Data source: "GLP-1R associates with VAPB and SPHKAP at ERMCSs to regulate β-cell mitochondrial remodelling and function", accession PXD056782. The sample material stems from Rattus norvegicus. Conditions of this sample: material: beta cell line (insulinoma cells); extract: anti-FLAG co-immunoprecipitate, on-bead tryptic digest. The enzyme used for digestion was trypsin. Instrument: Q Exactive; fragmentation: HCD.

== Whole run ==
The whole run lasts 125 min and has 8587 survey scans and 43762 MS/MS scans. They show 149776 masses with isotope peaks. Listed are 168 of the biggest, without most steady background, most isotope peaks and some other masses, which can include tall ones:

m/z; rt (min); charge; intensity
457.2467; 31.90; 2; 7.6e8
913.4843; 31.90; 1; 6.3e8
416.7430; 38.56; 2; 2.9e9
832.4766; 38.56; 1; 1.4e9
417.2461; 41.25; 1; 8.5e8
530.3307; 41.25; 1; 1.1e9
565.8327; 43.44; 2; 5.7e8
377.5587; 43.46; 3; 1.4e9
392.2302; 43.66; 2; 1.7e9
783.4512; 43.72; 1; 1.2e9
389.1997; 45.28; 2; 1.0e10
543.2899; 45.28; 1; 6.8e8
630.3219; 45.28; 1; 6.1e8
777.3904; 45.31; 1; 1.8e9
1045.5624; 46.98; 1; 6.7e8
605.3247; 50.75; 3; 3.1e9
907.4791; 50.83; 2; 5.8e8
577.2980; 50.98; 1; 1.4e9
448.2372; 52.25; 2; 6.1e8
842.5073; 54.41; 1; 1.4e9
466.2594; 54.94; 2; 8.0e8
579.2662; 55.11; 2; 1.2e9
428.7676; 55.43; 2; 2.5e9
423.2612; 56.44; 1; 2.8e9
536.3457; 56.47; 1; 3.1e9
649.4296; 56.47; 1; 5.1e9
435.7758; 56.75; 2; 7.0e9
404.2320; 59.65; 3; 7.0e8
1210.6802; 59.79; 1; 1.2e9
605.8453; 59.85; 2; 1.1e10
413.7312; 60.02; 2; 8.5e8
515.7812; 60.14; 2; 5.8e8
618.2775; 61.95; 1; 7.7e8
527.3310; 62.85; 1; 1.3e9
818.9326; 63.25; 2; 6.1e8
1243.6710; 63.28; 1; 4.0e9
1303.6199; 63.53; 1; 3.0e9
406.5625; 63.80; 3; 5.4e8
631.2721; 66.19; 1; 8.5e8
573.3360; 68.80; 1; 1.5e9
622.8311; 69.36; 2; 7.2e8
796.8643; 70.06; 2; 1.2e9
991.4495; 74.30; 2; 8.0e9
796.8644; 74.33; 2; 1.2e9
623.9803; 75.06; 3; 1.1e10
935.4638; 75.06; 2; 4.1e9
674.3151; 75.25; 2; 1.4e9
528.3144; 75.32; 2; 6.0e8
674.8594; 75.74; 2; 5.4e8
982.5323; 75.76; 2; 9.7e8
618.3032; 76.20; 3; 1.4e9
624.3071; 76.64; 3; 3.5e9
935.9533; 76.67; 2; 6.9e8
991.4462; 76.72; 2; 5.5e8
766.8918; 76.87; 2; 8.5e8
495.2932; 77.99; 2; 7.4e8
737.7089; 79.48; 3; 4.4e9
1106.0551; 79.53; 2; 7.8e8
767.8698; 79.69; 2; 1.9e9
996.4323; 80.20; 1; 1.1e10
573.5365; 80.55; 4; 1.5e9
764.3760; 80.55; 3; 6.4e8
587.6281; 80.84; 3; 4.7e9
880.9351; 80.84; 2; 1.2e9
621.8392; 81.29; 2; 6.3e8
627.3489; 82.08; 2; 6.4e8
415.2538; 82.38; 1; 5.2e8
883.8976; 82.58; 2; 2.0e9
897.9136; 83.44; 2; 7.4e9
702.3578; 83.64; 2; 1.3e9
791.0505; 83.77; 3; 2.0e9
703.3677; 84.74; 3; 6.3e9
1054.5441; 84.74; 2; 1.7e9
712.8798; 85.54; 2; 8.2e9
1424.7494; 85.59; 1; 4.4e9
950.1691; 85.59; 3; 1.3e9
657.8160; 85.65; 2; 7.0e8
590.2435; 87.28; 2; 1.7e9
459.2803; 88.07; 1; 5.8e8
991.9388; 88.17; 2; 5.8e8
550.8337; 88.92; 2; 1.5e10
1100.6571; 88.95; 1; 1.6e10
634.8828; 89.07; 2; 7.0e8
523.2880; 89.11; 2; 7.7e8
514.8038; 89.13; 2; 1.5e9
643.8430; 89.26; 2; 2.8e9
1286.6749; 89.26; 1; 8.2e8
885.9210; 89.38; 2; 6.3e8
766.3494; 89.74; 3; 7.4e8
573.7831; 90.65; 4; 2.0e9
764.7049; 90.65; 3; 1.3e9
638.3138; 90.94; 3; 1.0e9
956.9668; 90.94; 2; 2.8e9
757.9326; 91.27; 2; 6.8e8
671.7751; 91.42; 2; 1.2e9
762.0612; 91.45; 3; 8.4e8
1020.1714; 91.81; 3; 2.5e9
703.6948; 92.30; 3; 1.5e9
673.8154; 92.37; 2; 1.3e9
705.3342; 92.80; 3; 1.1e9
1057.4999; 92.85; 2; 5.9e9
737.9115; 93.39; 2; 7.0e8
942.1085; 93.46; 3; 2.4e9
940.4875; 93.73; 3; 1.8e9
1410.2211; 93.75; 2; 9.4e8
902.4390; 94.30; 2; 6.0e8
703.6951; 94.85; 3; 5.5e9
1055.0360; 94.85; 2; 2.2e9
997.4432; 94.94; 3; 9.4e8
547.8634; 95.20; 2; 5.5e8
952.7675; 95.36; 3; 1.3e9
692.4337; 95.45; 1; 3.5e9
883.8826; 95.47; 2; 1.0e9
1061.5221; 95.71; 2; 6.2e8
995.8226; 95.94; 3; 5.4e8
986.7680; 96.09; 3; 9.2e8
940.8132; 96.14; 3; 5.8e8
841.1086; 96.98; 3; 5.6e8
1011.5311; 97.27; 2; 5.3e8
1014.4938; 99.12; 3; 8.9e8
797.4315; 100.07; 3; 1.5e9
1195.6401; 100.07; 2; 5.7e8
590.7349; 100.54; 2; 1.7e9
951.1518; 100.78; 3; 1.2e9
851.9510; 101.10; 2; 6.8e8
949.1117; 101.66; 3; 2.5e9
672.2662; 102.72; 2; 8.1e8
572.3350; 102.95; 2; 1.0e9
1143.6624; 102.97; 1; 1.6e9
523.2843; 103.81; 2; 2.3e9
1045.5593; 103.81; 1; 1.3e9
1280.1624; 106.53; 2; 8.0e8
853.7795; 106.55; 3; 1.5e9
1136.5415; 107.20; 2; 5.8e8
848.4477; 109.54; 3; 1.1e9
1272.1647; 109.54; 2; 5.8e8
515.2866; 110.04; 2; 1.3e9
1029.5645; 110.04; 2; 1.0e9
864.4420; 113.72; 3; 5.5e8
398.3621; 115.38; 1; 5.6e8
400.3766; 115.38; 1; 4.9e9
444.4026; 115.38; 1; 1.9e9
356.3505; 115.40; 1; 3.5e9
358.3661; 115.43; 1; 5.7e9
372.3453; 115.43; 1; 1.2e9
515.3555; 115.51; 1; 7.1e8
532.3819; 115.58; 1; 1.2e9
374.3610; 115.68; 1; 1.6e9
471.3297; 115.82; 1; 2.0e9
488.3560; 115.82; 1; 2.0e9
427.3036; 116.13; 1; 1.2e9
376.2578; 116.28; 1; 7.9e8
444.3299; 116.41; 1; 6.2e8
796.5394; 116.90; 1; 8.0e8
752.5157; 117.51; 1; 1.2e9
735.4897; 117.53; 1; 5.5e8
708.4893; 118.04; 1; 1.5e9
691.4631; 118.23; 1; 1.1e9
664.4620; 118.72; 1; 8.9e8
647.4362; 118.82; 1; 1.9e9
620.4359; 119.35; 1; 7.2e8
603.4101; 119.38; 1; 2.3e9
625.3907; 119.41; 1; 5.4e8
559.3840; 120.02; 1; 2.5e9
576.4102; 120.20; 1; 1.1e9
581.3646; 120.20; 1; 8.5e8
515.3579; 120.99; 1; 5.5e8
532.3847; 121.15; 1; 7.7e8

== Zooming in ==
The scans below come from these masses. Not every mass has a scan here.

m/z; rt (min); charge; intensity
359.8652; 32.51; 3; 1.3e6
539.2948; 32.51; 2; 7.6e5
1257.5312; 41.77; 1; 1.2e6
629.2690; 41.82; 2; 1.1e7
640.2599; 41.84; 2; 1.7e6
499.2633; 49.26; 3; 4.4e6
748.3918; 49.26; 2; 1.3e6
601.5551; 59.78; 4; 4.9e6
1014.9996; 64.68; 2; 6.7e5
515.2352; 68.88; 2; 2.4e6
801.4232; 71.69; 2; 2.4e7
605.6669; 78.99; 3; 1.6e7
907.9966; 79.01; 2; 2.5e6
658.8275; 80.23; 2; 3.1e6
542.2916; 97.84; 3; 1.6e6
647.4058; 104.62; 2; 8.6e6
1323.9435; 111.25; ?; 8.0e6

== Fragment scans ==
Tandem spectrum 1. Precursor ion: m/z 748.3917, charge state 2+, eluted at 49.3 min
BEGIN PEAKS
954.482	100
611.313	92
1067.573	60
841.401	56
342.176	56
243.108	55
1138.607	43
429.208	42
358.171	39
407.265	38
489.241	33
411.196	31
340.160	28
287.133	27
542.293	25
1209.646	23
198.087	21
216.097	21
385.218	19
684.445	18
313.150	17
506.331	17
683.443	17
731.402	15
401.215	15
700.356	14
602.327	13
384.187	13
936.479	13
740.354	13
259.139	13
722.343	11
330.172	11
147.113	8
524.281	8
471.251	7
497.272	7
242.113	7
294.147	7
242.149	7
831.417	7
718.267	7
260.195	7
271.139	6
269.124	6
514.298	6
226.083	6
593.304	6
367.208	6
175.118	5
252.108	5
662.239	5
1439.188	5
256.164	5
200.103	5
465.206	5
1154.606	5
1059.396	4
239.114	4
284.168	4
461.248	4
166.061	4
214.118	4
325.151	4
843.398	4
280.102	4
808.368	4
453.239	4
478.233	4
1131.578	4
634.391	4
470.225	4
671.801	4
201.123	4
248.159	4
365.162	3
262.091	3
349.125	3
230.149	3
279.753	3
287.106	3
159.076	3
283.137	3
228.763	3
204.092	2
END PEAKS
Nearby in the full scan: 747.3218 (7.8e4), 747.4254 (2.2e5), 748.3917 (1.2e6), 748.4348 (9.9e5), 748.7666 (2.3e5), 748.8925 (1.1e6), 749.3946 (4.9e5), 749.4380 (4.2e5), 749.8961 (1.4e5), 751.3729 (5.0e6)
Assignment: ASGAAAIITEPEHTK 99%
Annotated peaks: y1 147.113, y2 248.159, y3 385.218, y5 611.313, y6 740.354, y7 841.401, y8 954.482, y9 1067.573, y10 1138.607, y11 1209.646, b2 159.076, b3 216.097, b4 287.133, b5 358.171, b6 429.208, b7 542.293, y2-18 230.149, y3-18 367.208, y5-18 593.304, y6-18 722.343, y8-18 936.479, b3-18 198.087, b4-18 269.124, b5-18 340.160, b6-18 411.196, b7-18 524.281, a4 259.139, a6 401.215, a7 514.298, internal-GAA 200.103, internal-AAA 214.118, internal-HT 239.114, internal-AAI 256.164, internal-GAAA 271.139, internal-PEHT 465.206

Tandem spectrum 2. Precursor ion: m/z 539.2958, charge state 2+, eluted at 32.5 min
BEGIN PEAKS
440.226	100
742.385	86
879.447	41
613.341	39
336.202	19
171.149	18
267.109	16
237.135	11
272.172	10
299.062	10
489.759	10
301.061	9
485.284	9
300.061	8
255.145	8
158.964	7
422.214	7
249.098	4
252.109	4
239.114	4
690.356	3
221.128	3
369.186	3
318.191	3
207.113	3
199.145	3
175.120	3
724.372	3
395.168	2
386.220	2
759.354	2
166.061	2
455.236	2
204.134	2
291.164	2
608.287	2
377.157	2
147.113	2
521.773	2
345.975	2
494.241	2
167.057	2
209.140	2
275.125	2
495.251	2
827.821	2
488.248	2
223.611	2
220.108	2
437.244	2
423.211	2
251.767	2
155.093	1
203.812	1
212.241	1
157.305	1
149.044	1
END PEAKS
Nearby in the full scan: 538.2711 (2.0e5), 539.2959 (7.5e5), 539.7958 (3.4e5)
Assignment: VVHEQVNPR 99%
Annotated peaks: y1 175.120, y2 272.172, y3 386.220, y4 485.284, y5 613.341, y6 742.385, y7 879.447, y7^2+ 440.226, y8^2+ 489.759, b2 199.145, b3 336.202, y2-17 255.145, y3-17 369.186, y6-18 724.372, b3-18 318.191, a2 171.149, internal-VH-28 209.140, internal-VH 237.135, internal-HE-28 239.114, internal-HE-18 249.098, internal-HE 267.109, internal-HEQ-18 377.157, internal-HEQ 395.168

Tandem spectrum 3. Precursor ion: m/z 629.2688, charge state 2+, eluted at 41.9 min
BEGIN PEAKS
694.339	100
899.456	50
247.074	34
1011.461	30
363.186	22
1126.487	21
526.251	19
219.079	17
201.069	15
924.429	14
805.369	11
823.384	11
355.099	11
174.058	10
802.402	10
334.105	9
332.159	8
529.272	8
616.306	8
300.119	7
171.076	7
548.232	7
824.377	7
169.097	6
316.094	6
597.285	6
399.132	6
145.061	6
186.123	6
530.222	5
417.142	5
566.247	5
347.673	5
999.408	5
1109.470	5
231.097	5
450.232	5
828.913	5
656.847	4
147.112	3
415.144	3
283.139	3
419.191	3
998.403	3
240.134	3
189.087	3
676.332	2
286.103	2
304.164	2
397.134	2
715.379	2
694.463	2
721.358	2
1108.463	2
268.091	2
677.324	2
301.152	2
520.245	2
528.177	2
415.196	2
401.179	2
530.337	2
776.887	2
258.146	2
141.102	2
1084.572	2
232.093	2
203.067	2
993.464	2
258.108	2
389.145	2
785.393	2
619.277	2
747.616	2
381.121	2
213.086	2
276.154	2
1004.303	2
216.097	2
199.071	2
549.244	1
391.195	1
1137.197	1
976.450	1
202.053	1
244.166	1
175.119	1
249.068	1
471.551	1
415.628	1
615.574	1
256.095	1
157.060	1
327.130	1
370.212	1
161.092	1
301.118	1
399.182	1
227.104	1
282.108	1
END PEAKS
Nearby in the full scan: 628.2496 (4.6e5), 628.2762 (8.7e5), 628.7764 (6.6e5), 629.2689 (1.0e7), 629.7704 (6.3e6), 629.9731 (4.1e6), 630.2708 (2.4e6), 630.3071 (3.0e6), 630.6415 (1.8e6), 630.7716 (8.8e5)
Assignment: MDSTEPAYSEK 99%
Annotated peaks: y1 147.112, y2 276.154, y3 363.186, y4 526.251, y5 597.285, y6 694.339, y6^2+ 347.673, y7 823.384, y8 924.429, y9 1011.461, y10 1126.487, b2 247.074, b3 334.105, y2-18 258.146, y6-18 676.332, y7-18 805.369, y10-17 1109.470, b3-18 316.094, b4-18 417.142, a2 219.079, internal-PA-28 141.102, internal-ST-28 161.092, internal-PA 169.097, internal-ST-18 171.076, internal-ST 189.087, internal-DS 203.067, internal-TE-18 213.086, internal-EP 227.104, internal-TE 231.097, internal-PAY 332.159, internal-PAYS 419.191, internal-PAYSE 548.232
Likely also present: SGSSQELDGKPSVSPQER/3 at m/z 629.97, with b2 145.061, y1 175.119, b3 232.093, y4 529.272, y5 616.306, y7 802.402, y8 899.456, y10 1084.572

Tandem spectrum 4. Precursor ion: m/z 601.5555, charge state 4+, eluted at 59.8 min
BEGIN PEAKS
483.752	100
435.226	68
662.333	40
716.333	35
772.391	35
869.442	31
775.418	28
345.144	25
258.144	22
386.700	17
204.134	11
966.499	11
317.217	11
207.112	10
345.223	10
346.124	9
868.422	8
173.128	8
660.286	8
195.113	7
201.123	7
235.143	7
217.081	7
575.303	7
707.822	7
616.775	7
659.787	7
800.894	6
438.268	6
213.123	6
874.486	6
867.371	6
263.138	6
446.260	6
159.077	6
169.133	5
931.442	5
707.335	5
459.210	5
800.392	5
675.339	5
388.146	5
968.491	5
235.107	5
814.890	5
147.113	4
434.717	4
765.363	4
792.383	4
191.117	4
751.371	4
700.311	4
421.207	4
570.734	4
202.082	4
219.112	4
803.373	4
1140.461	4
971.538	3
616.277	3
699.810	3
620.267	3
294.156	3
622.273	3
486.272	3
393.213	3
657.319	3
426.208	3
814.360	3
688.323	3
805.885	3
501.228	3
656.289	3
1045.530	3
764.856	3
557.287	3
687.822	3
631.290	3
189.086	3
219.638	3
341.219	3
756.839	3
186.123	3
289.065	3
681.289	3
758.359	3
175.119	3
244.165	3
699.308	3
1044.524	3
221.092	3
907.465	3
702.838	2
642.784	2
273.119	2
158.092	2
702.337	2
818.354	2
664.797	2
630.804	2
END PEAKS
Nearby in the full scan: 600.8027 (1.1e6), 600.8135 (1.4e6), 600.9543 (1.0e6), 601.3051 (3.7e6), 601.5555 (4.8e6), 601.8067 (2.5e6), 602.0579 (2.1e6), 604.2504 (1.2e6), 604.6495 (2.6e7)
Assignment: LSNADIHGVHSENGPVLSEELGK selected as M+1 99%
Annotated peaks: y1 147.113, y2 204.134, y3 317.217, y4 446.260, y5 575.303, y6 662.333, y7 775.418, y8 874.486, y9 971.538, y9^2+ 486.272, b2 201.123, b5 501.228, b7 751.371, b9 907.465, b10 1044.524, b12^2+ 630.804, b13^2+ 687.822, b14^2+ 716.333, b15^2+ 764.856, y2-18 186.123, y5-18 557.287, b14-17^2+ 707.822, b16-17^2+ 805.885, a2 173.128, internal-SNA 273.119, internal-HGV 294.156, internal-SEE 346.124, internal-SNAD 388.146, internal-LSEE 459.210, b13^2+ isotope 688.323, b15^2+ isotope 765.363, b10 isotope 1045.530

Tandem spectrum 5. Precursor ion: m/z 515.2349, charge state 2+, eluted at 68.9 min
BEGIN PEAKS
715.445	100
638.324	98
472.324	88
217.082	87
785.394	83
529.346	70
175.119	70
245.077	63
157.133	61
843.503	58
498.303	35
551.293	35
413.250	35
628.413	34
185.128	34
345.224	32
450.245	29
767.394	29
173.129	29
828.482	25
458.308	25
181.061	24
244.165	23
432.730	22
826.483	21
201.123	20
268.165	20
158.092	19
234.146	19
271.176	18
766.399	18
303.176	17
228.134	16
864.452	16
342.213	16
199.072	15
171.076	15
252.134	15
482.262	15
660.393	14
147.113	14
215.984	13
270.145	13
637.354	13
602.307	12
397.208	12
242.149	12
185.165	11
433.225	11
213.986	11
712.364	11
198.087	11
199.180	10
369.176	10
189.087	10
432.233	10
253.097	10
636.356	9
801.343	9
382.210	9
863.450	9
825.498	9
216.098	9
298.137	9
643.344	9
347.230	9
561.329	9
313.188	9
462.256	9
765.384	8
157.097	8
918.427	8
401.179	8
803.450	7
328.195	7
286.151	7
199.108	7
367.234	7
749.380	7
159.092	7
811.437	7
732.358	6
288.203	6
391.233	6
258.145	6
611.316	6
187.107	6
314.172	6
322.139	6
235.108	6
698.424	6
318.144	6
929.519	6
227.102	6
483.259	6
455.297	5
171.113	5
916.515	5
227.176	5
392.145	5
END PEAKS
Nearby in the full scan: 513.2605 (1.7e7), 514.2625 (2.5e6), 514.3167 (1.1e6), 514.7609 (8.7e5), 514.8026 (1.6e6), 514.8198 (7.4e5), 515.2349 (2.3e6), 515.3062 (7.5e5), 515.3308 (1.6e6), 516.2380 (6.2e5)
Assignment: DEFSTFGAR 99%
Annotated peaks: y1 175.119, y3 303.176, y4 450.245, y5 551.293, y6 638.324, y7 785.394, b2 245.077, b3 392.145, y1-17 158.092, y3-17 286.151, y4-18 432.233, a2 217.082
Likely also present: ALQSVALGLR/2 at m/z 514.31, with b2 185.128, y2 288.203, b3 313.188, y3 345.224, y4 458.308, y5 529.346, y6 628.413, y7 715.445, y8 843.503

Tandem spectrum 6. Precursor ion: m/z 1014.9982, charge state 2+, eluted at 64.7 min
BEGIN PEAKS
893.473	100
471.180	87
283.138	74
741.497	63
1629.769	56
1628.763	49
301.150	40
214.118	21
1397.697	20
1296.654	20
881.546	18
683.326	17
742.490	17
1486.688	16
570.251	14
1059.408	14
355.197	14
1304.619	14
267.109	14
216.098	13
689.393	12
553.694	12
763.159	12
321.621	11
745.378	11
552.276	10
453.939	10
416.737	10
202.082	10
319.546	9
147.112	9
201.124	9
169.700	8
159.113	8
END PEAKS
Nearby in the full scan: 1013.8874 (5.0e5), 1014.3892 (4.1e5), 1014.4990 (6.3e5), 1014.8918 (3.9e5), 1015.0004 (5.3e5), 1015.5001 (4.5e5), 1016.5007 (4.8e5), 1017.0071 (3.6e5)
Assignment: VNSVGSSTSSTQPLLVHEDA selected as M+1 90%
Annotated peaks: y4 471.180, y5 570.251, y6 683.326, y8 893.473, y12 1296.654, y13 1397.697, y16 1628.763, b2 214.118, b3 301.150, b3-18 283.138, internal-NS 202.082, internal-HE 267.109, internal-PLLVHE 689.393, y16 isotope 1629.769

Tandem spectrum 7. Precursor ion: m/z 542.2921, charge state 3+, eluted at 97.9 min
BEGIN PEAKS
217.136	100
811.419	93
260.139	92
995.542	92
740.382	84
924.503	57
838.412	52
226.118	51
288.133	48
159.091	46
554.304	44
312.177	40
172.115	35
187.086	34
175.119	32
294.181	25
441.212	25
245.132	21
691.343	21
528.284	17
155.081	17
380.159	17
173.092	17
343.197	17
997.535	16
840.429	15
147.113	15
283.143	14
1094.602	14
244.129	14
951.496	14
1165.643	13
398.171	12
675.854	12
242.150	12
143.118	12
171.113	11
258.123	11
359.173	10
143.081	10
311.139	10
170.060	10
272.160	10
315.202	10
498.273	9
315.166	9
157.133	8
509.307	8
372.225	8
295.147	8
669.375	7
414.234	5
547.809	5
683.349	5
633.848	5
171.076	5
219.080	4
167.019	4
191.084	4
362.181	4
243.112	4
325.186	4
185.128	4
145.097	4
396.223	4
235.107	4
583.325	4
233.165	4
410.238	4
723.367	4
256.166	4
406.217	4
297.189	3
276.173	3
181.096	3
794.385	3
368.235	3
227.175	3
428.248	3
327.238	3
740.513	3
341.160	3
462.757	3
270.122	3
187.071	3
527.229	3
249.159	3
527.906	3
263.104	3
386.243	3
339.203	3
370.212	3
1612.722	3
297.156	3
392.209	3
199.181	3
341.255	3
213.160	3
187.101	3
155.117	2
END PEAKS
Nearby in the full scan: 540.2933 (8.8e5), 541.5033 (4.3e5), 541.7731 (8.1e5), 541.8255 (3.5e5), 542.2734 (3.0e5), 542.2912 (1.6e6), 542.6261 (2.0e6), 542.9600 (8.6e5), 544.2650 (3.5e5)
Assignment: TWATAVALAWLEHR 99%
Annotated peaks: y1 175.119, y2 312.177, y4 554.304, y5 740.382, y6 811.419, y6^2+ 406.217, y7 924.503, y7^2+ 462.757, y8 995.542, y8^2+ 498.273, y9 1094.602, y9^2+ 547.809, y10 1165.643, y10^2+ 583.325, y11^2+ 633.848, y12^2+ 669.375, b2 288.133, b3 359.173, y2-17 295.147, y5-17^2+ 362.181, y6-17 794.385, b2-18 270.122, b3-18 341.160, b7-18 683.349, a2 260.139, internal-AV-28 143.118, internal-AT-28 145.097, internal-AT-18 155.081, internal-AL-28 157.133, internal-AV 171.113, internal-AT 173.092, internal-AL 185.128, internal-ATA-18 226.118, internal-AVA 242.150, internal-ATA 244.129, internal-ALA 256.166, internal-WA 258.123, internal-TAV 272.160, internal-ATAV 343.197, imm(W) 159.091

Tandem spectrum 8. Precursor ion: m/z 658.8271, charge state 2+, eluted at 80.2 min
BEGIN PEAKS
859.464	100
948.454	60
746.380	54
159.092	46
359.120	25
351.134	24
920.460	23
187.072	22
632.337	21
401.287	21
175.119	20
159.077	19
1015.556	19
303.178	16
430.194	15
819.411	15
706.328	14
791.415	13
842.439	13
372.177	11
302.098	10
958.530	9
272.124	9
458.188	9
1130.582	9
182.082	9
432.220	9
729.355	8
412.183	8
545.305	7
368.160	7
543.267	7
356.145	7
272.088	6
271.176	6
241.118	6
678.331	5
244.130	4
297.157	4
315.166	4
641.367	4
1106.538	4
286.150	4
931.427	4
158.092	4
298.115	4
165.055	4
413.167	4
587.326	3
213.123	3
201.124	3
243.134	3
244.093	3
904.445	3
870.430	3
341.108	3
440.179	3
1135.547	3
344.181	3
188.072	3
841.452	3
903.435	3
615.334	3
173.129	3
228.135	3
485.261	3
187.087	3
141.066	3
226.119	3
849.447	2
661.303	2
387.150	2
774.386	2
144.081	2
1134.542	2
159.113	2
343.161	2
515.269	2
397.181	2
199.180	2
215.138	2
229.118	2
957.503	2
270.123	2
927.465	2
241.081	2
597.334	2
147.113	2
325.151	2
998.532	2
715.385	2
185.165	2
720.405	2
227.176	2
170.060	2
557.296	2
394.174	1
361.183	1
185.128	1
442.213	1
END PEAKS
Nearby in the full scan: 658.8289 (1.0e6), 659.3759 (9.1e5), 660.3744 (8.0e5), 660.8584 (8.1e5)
Assignment: DADGVLNSLEQR 99%
Annotated peaks: y1 175.119, y2 303.178, y3 432.220, y4 545.305, y5 632.337, y6 746.380, y7 859.464, y8 958.530, y9 1015.556, y10 1130.582, b2 187.072, b3 302.098, b4 359.120, b5 458.188, y1-17 158.092, y2-17 286.150, y6-17 729.355, y7-18 841.452, y7-17 842.439, y9-17 998.532, b4-18 341.108, b5-18 440.179, a2 159.077, a5 430.194, internal-SL-28 173.129, internal-SL 201.124, internal-LE-28 215.138, internal-LN 228.135, internal-LE 243.134, internal-ADG 244.093, internal-DGV 272.124, internal-LNS-18 297.157, internal-LNS 315.166, internal-ADGV 343.161

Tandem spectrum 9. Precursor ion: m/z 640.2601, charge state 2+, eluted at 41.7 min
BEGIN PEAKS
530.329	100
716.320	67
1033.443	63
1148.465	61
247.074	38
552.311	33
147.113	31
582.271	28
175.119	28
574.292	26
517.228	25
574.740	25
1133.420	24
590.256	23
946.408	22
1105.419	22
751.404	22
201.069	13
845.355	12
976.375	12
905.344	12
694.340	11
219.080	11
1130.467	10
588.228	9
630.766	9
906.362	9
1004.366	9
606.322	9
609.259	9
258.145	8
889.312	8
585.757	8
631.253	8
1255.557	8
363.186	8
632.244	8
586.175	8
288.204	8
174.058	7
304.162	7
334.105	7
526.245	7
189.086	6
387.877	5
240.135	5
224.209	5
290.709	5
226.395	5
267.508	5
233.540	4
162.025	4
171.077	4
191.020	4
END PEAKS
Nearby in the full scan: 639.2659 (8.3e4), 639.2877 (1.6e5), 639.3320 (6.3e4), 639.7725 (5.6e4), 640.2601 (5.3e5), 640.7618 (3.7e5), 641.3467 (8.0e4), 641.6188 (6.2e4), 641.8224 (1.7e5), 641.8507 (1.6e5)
Against scan 3, the neutral mass is about 21.98 Da heavier. The peaks in common include that scan's b2, b3, y1, y3, y4 and y6. Moved by the same mass: that scan's y7 to 845.355, y8 to 946.408, y9 to 1033.443, y10 to 1148.465.
Assignment: MDSTEPAYSEK + a sodium ion in place of a proton (+21.982 Da) (site open) 90%
Annotated peaks: y1 147.113, y3 363.186, y4 526.245, y6 694.340, y7 845.355, y8 946.408, y9 1033.443, y9^2+ 517.228, y10 1148.465, y10^2+ 574.740, b2 247.074, b3 334.105, b5 586.175, b9 1004.366, b10 1133.420, y2-18 258.145, y10-18 1130.467, a2 219.080, p-18^2+ 631.253, internal-ST-18 171.077, internal-ST 189.086

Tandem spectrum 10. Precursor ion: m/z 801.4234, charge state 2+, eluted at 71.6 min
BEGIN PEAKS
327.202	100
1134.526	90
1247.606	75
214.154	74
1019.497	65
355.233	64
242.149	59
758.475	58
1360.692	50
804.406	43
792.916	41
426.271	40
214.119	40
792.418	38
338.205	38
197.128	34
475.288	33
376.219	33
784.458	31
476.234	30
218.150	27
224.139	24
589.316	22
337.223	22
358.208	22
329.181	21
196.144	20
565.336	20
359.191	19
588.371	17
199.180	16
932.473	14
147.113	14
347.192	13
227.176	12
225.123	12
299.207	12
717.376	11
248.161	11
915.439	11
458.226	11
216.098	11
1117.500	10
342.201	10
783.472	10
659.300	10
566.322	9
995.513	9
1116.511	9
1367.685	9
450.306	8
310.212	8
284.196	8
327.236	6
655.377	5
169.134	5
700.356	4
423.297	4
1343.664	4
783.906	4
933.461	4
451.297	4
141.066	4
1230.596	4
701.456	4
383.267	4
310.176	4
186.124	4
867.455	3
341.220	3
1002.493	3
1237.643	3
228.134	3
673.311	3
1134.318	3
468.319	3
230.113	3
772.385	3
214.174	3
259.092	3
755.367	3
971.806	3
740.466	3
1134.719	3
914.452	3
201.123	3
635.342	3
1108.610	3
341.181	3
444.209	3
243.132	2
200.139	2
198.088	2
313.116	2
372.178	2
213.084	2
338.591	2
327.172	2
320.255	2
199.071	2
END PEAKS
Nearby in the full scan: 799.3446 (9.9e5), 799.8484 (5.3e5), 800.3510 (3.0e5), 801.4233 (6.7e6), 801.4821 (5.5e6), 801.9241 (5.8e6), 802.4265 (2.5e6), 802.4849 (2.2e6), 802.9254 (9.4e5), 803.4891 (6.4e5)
Assignment: QLLLDSQSQLEEAK 99%
Annotated peaks: y1 147.113, y2 218.150, y3 347.192, y4 476.234, y5 589.316, y6 717.376, y7 804.406, y8 932.473, y9 1019.497, y10 1134.526, y11 1247.606, y12 1360.692, b2 242.149, b3 355.233, b4 468.319, y2-18 200.139, y2-17 201.123, y3-18 329.181, y4-18 458.226, y6-17 700.356, y8-18 914.452, y8-17 915.439, y10-18 1116.511, y10-17 1117.500, y12-17 1343.664, b2-18 224.139, b2-17 225.123, b3-18 337.223, b3-17 338.205, b4-18 450.306, b5-18 565.336, b5-17 566.322, b8-18 867.455, b9-18 995.513, b11-18 1237.643, a2 214.154, a3 327.236, p-18^2+ 792.418, internal-SQ-18 198.088, internal-LL-28 199.180, internal-SQ 216.098, internal-LL 227.176, internal-LE 243.132, internal-EE 259.092, internal-LLD 342.201, internal-LEE 372.178, internal-LDSQ 444.209, p-18^2+ isotope 792.916

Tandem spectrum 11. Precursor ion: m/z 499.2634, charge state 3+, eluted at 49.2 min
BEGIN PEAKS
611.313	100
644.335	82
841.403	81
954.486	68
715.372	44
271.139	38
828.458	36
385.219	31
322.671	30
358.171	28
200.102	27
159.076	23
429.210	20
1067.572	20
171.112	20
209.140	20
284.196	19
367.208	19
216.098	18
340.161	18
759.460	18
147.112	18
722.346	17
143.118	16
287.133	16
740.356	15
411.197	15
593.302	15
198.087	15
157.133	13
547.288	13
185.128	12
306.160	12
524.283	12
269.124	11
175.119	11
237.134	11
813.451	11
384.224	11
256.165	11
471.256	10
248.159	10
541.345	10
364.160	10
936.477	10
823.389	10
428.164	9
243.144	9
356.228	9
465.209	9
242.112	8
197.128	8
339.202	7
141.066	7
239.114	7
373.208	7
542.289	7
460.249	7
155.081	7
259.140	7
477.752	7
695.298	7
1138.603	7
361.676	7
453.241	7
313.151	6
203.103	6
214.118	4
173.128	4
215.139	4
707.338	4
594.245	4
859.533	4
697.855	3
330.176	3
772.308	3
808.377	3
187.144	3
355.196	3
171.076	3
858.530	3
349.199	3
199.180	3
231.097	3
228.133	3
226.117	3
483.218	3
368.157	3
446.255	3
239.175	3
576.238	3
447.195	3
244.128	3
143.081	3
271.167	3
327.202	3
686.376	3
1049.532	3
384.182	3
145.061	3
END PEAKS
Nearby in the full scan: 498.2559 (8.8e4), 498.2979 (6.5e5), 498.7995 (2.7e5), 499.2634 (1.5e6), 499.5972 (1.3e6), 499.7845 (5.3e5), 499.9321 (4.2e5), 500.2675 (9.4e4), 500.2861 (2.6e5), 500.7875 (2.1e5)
Same neutral mass as scan 1, at another charge and at about the same time. Recurring here: scan 1's y2, y3, y5, y6, y7, y8, y9 and y10.
Assignment: ASGAAAIITEPEHTK 99%
Annotated peaks: y1 147.112, y2 248.159, y3 385.219, y5 611.313, y5^2+ 306.160, y6 740.356, y7 841.403, y8 954.486, y8^2+ 477.752, y9 1067.572, y10 1138.603, b2 159.076, b3 216.098, b4 287.133, b5 358.171, b6 429.210, b7 542.289, y3-18 367.208, y5-18 593.302, y6-18 722.346, y6-18^2+ 361.676, y7-18 823.389, y8-18 936.477, b2-18 141.066, b3-18 198.087, b4-18 269.124, b5-18 340.161, b6-18 411.197, b7-18 524.283, a4 259.140, a5 330.176, internal-AA 143.081, internal-SG 145.061, internal-AI-28 157.133, internal-AI 185.128, internal-IT-28 187.144, internal-IT-18 197.128, internal-GAA 200.102, internal-TE-28 203.103, internal-AAA 214.118, internal-IT 215.139, internal-TE 231.097, internal-HT 239.114, internal-AAI 256.165, internal-GAAA 271.139, internal-AAAI 327.202, internal-PEH 364.160, internal-EHT 368.157, internal-PEHT 465.209

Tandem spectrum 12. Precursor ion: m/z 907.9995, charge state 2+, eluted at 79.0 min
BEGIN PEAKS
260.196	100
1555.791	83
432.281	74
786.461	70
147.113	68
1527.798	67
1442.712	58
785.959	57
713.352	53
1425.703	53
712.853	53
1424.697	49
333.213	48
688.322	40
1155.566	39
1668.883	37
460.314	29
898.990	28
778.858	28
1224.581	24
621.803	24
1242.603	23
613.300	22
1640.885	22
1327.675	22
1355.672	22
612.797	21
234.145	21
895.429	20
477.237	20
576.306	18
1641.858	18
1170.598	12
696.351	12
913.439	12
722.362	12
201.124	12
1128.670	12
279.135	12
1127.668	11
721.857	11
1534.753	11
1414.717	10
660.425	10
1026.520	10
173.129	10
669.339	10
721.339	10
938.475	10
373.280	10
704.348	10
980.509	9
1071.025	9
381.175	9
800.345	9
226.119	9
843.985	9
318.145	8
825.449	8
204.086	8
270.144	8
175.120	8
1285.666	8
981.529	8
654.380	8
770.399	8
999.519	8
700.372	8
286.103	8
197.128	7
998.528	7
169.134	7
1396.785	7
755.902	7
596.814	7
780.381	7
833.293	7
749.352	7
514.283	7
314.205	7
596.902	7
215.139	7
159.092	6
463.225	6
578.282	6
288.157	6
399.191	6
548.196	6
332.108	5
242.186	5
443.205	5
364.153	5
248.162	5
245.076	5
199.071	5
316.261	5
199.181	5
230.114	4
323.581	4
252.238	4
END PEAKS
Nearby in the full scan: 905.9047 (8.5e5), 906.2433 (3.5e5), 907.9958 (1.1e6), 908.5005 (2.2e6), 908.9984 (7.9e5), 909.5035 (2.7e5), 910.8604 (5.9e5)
Assignment: EDSLSRPQLESLSIIK 99%
Annotated peaks: y1 147.113, y2 260.196, y3 373.280, y4 460.314, y6 660.425, y10 1127.668, y14^2+ 785.959, b2 245.076, b3 332.108, b6 688.322, b8 913.439, b9 1026.520, b10 1155.566, b10^2+ 578.282, b11 1242.603, b11^2+ 621.803, b12 1355.672, b13 1442.712, b13^2+ 721.857, b14 1555.791, b15 1668.883, y2-18 242.186, b8-18 895.429, b11-18 1224.581, b11-18^2+ 612.797, b12-18^2+ 669.339, b13-18 1424.697, b13-17 1425.703, b13-18^2+ 712.853, b13-17^2+ 713.352, a9 998.528, a12 1327.675, a13 1414.717, a14 1527.798, a15 1640.885, p-18^2+ 898.990, internal-SL-28 173.129, internal-SL 201.124, internal-PQ 226.119, internal-SLS-18 270.144, internal-SLS 288.157, internal-LSI 314.205, b11-18^2+ isotope 613.300, b13^2+ isotope 722.362, y14^2+ isotope 786.461, y10 isotope 1128.670

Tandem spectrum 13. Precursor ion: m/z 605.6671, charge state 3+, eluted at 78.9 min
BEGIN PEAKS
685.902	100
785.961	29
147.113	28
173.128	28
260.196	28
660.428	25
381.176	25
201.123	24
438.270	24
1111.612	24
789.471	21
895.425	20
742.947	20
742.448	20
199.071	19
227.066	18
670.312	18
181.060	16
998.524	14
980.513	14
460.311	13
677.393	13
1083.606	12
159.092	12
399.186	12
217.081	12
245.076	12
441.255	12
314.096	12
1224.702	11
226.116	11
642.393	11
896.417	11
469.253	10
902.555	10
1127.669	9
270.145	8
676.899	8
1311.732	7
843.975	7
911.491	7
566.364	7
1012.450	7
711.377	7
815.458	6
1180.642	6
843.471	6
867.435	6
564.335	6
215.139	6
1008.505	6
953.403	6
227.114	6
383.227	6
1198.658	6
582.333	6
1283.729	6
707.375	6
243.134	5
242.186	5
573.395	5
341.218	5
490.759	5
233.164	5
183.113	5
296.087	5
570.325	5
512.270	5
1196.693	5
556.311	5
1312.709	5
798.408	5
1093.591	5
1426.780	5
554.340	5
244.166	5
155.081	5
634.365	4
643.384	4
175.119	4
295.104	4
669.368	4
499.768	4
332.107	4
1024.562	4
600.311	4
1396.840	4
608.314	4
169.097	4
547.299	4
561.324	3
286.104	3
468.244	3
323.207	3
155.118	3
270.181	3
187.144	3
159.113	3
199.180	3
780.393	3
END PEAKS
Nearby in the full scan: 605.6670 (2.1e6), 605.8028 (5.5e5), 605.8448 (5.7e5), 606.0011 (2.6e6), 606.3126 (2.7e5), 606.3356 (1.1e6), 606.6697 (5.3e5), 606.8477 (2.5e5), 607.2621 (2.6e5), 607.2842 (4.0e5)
The same neutral mass as scan 12, in a different charge state and at about the same time. The peaks in common include scan 12's b2, b3, y1, y2, y4, y6, y10 and y14^2+.
Assignment: EDSLSRPQLESLSIIK 99%
Annotated peaks: y1 147.113, y2 260.196, y3^2+ 187.144, y4 460.311, y5 573.395, y6 660.428, y7 789.471, y8 902.555, y10 1127.669, y10^2+ 564.335, y12^2+ 685.902, y13^2+ 742.448, y14^2+ 785.961, y15^2+ 843.471, b2 245.076, b3 332.107, y2-18 242.186, y12-18^2+ 676.899, y12-17^2+ 677.393, b2-18 227.066, b3-18 314.096, b6-18 670.312, b8-18 895.425, b8-17 896.417, b9-18 1008.505, a2 217.081, internal-SL-28 173.128, internal-SL-18 183.113, internal-SL 201.123, internal-LE-28 215.139, internal-PQ 226.116, internal-LE 243.134, internal-PQLE 468.244, internal-SRPQ 469.253, y13^2+ isotope 742.947, y15^2+ isotope 843.975

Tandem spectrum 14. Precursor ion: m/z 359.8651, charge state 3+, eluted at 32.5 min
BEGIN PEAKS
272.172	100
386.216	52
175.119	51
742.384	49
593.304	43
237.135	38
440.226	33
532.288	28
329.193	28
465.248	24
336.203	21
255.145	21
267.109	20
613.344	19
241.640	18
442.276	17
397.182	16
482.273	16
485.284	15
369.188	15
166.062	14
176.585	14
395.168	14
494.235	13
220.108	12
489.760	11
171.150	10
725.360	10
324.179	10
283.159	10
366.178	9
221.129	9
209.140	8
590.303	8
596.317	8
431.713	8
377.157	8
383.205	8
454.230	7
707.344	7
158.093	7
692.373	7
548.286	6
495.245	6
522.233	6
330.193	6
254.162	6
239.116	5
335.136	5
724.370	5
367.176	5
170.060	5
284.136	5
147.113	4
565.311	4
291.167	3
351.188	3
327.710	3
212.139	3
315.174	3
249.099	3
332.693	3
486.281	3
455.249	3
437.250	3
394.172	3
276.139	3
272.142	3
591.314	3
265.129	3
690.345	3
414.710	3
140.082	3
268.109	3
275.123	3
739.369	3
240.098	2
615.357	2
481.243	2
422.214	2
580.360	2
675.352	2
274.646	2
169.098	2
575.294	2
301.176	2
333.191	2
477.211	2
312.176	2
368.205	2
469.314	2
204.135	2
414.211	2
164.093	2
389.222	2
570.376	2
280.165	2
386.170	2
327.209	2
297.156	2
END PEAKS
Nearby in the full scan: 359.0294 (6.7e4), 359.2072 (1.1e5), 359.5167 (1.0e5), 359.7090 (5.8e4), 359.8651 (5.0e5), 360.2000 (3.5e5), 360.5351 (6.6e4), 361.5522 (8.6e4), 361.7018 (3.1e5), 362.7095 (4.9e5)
The same neutral mass as scan 2, in a different charge state and at about the same time. Recurring here: that scan's y1, y2, y3, y4, y5, y6, y7^2+ and y8^2+.
Assignment: VVHEQVNPR 99%
Annotated peaks: y1 175.119, y2 272.172, y3 386.216, y4 485.284, y5 613.344, y6 742.384, y7^2+ 440.226, y8^2+ 489.760, b3 336.203, b4 465.248, b5 593.304, b5^2+ 297.156, b6 692.373, y1-17 158.093, y2-18 254.162, y2-17 255.145, y3-18 368.205, y3-17 369.188, y5-17 596.317, y6-18 724.370, y6-17 725.360, y7-17^2+ 431.713, y8-17^2+ 481.243, b5-18 575.294, b6-17 675.352, a2 171.150, a4 437.250, a5 565.311, internal-VH-28 209.140, internal-VH 237.135, internal-HE-28 239.116, internal-HE-18 249.099, internal-HE 267.109, internal-VHE 366.178, internal-HEQ-18 377.157, internal-HEQ 395.168, internal-VHEQ 494.235

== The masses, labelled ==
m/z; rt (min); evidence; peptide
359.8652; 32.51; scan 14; VVHEQVNPR
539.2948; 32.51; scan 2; VVHEQVNPR
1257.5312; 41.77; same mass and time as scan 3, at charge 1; MDSTEPAYSEK
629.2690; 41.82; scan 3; MDSTEPAYSEK
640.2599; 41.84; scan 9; MDSTEPAYSEK plus a sodium ion in place of a proton (+21.982 Da), site not determined
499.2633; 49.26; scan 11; ASGAAAIITEPEHTK
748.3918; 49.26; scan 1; ASGAAAIITEPEHTK
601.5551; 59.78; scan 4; LSNADIHGVHSENGPVLSEELGK selected as M+1
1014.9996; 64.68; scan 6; VNSVGSSTSSTQPLLVHEDA selected as M+1
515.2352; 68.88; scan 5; DEFSTFGAR
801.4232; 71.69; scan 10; QLLLDSQSQLEEAK
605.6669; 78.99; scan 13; EDSLSRPQLESLSIIK
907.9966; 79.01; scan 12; EDSLSRPQLESLSIIK
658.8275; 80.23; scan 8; DADGVLNSLEQR
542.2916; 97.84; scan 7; TWATAVALAWLEHR
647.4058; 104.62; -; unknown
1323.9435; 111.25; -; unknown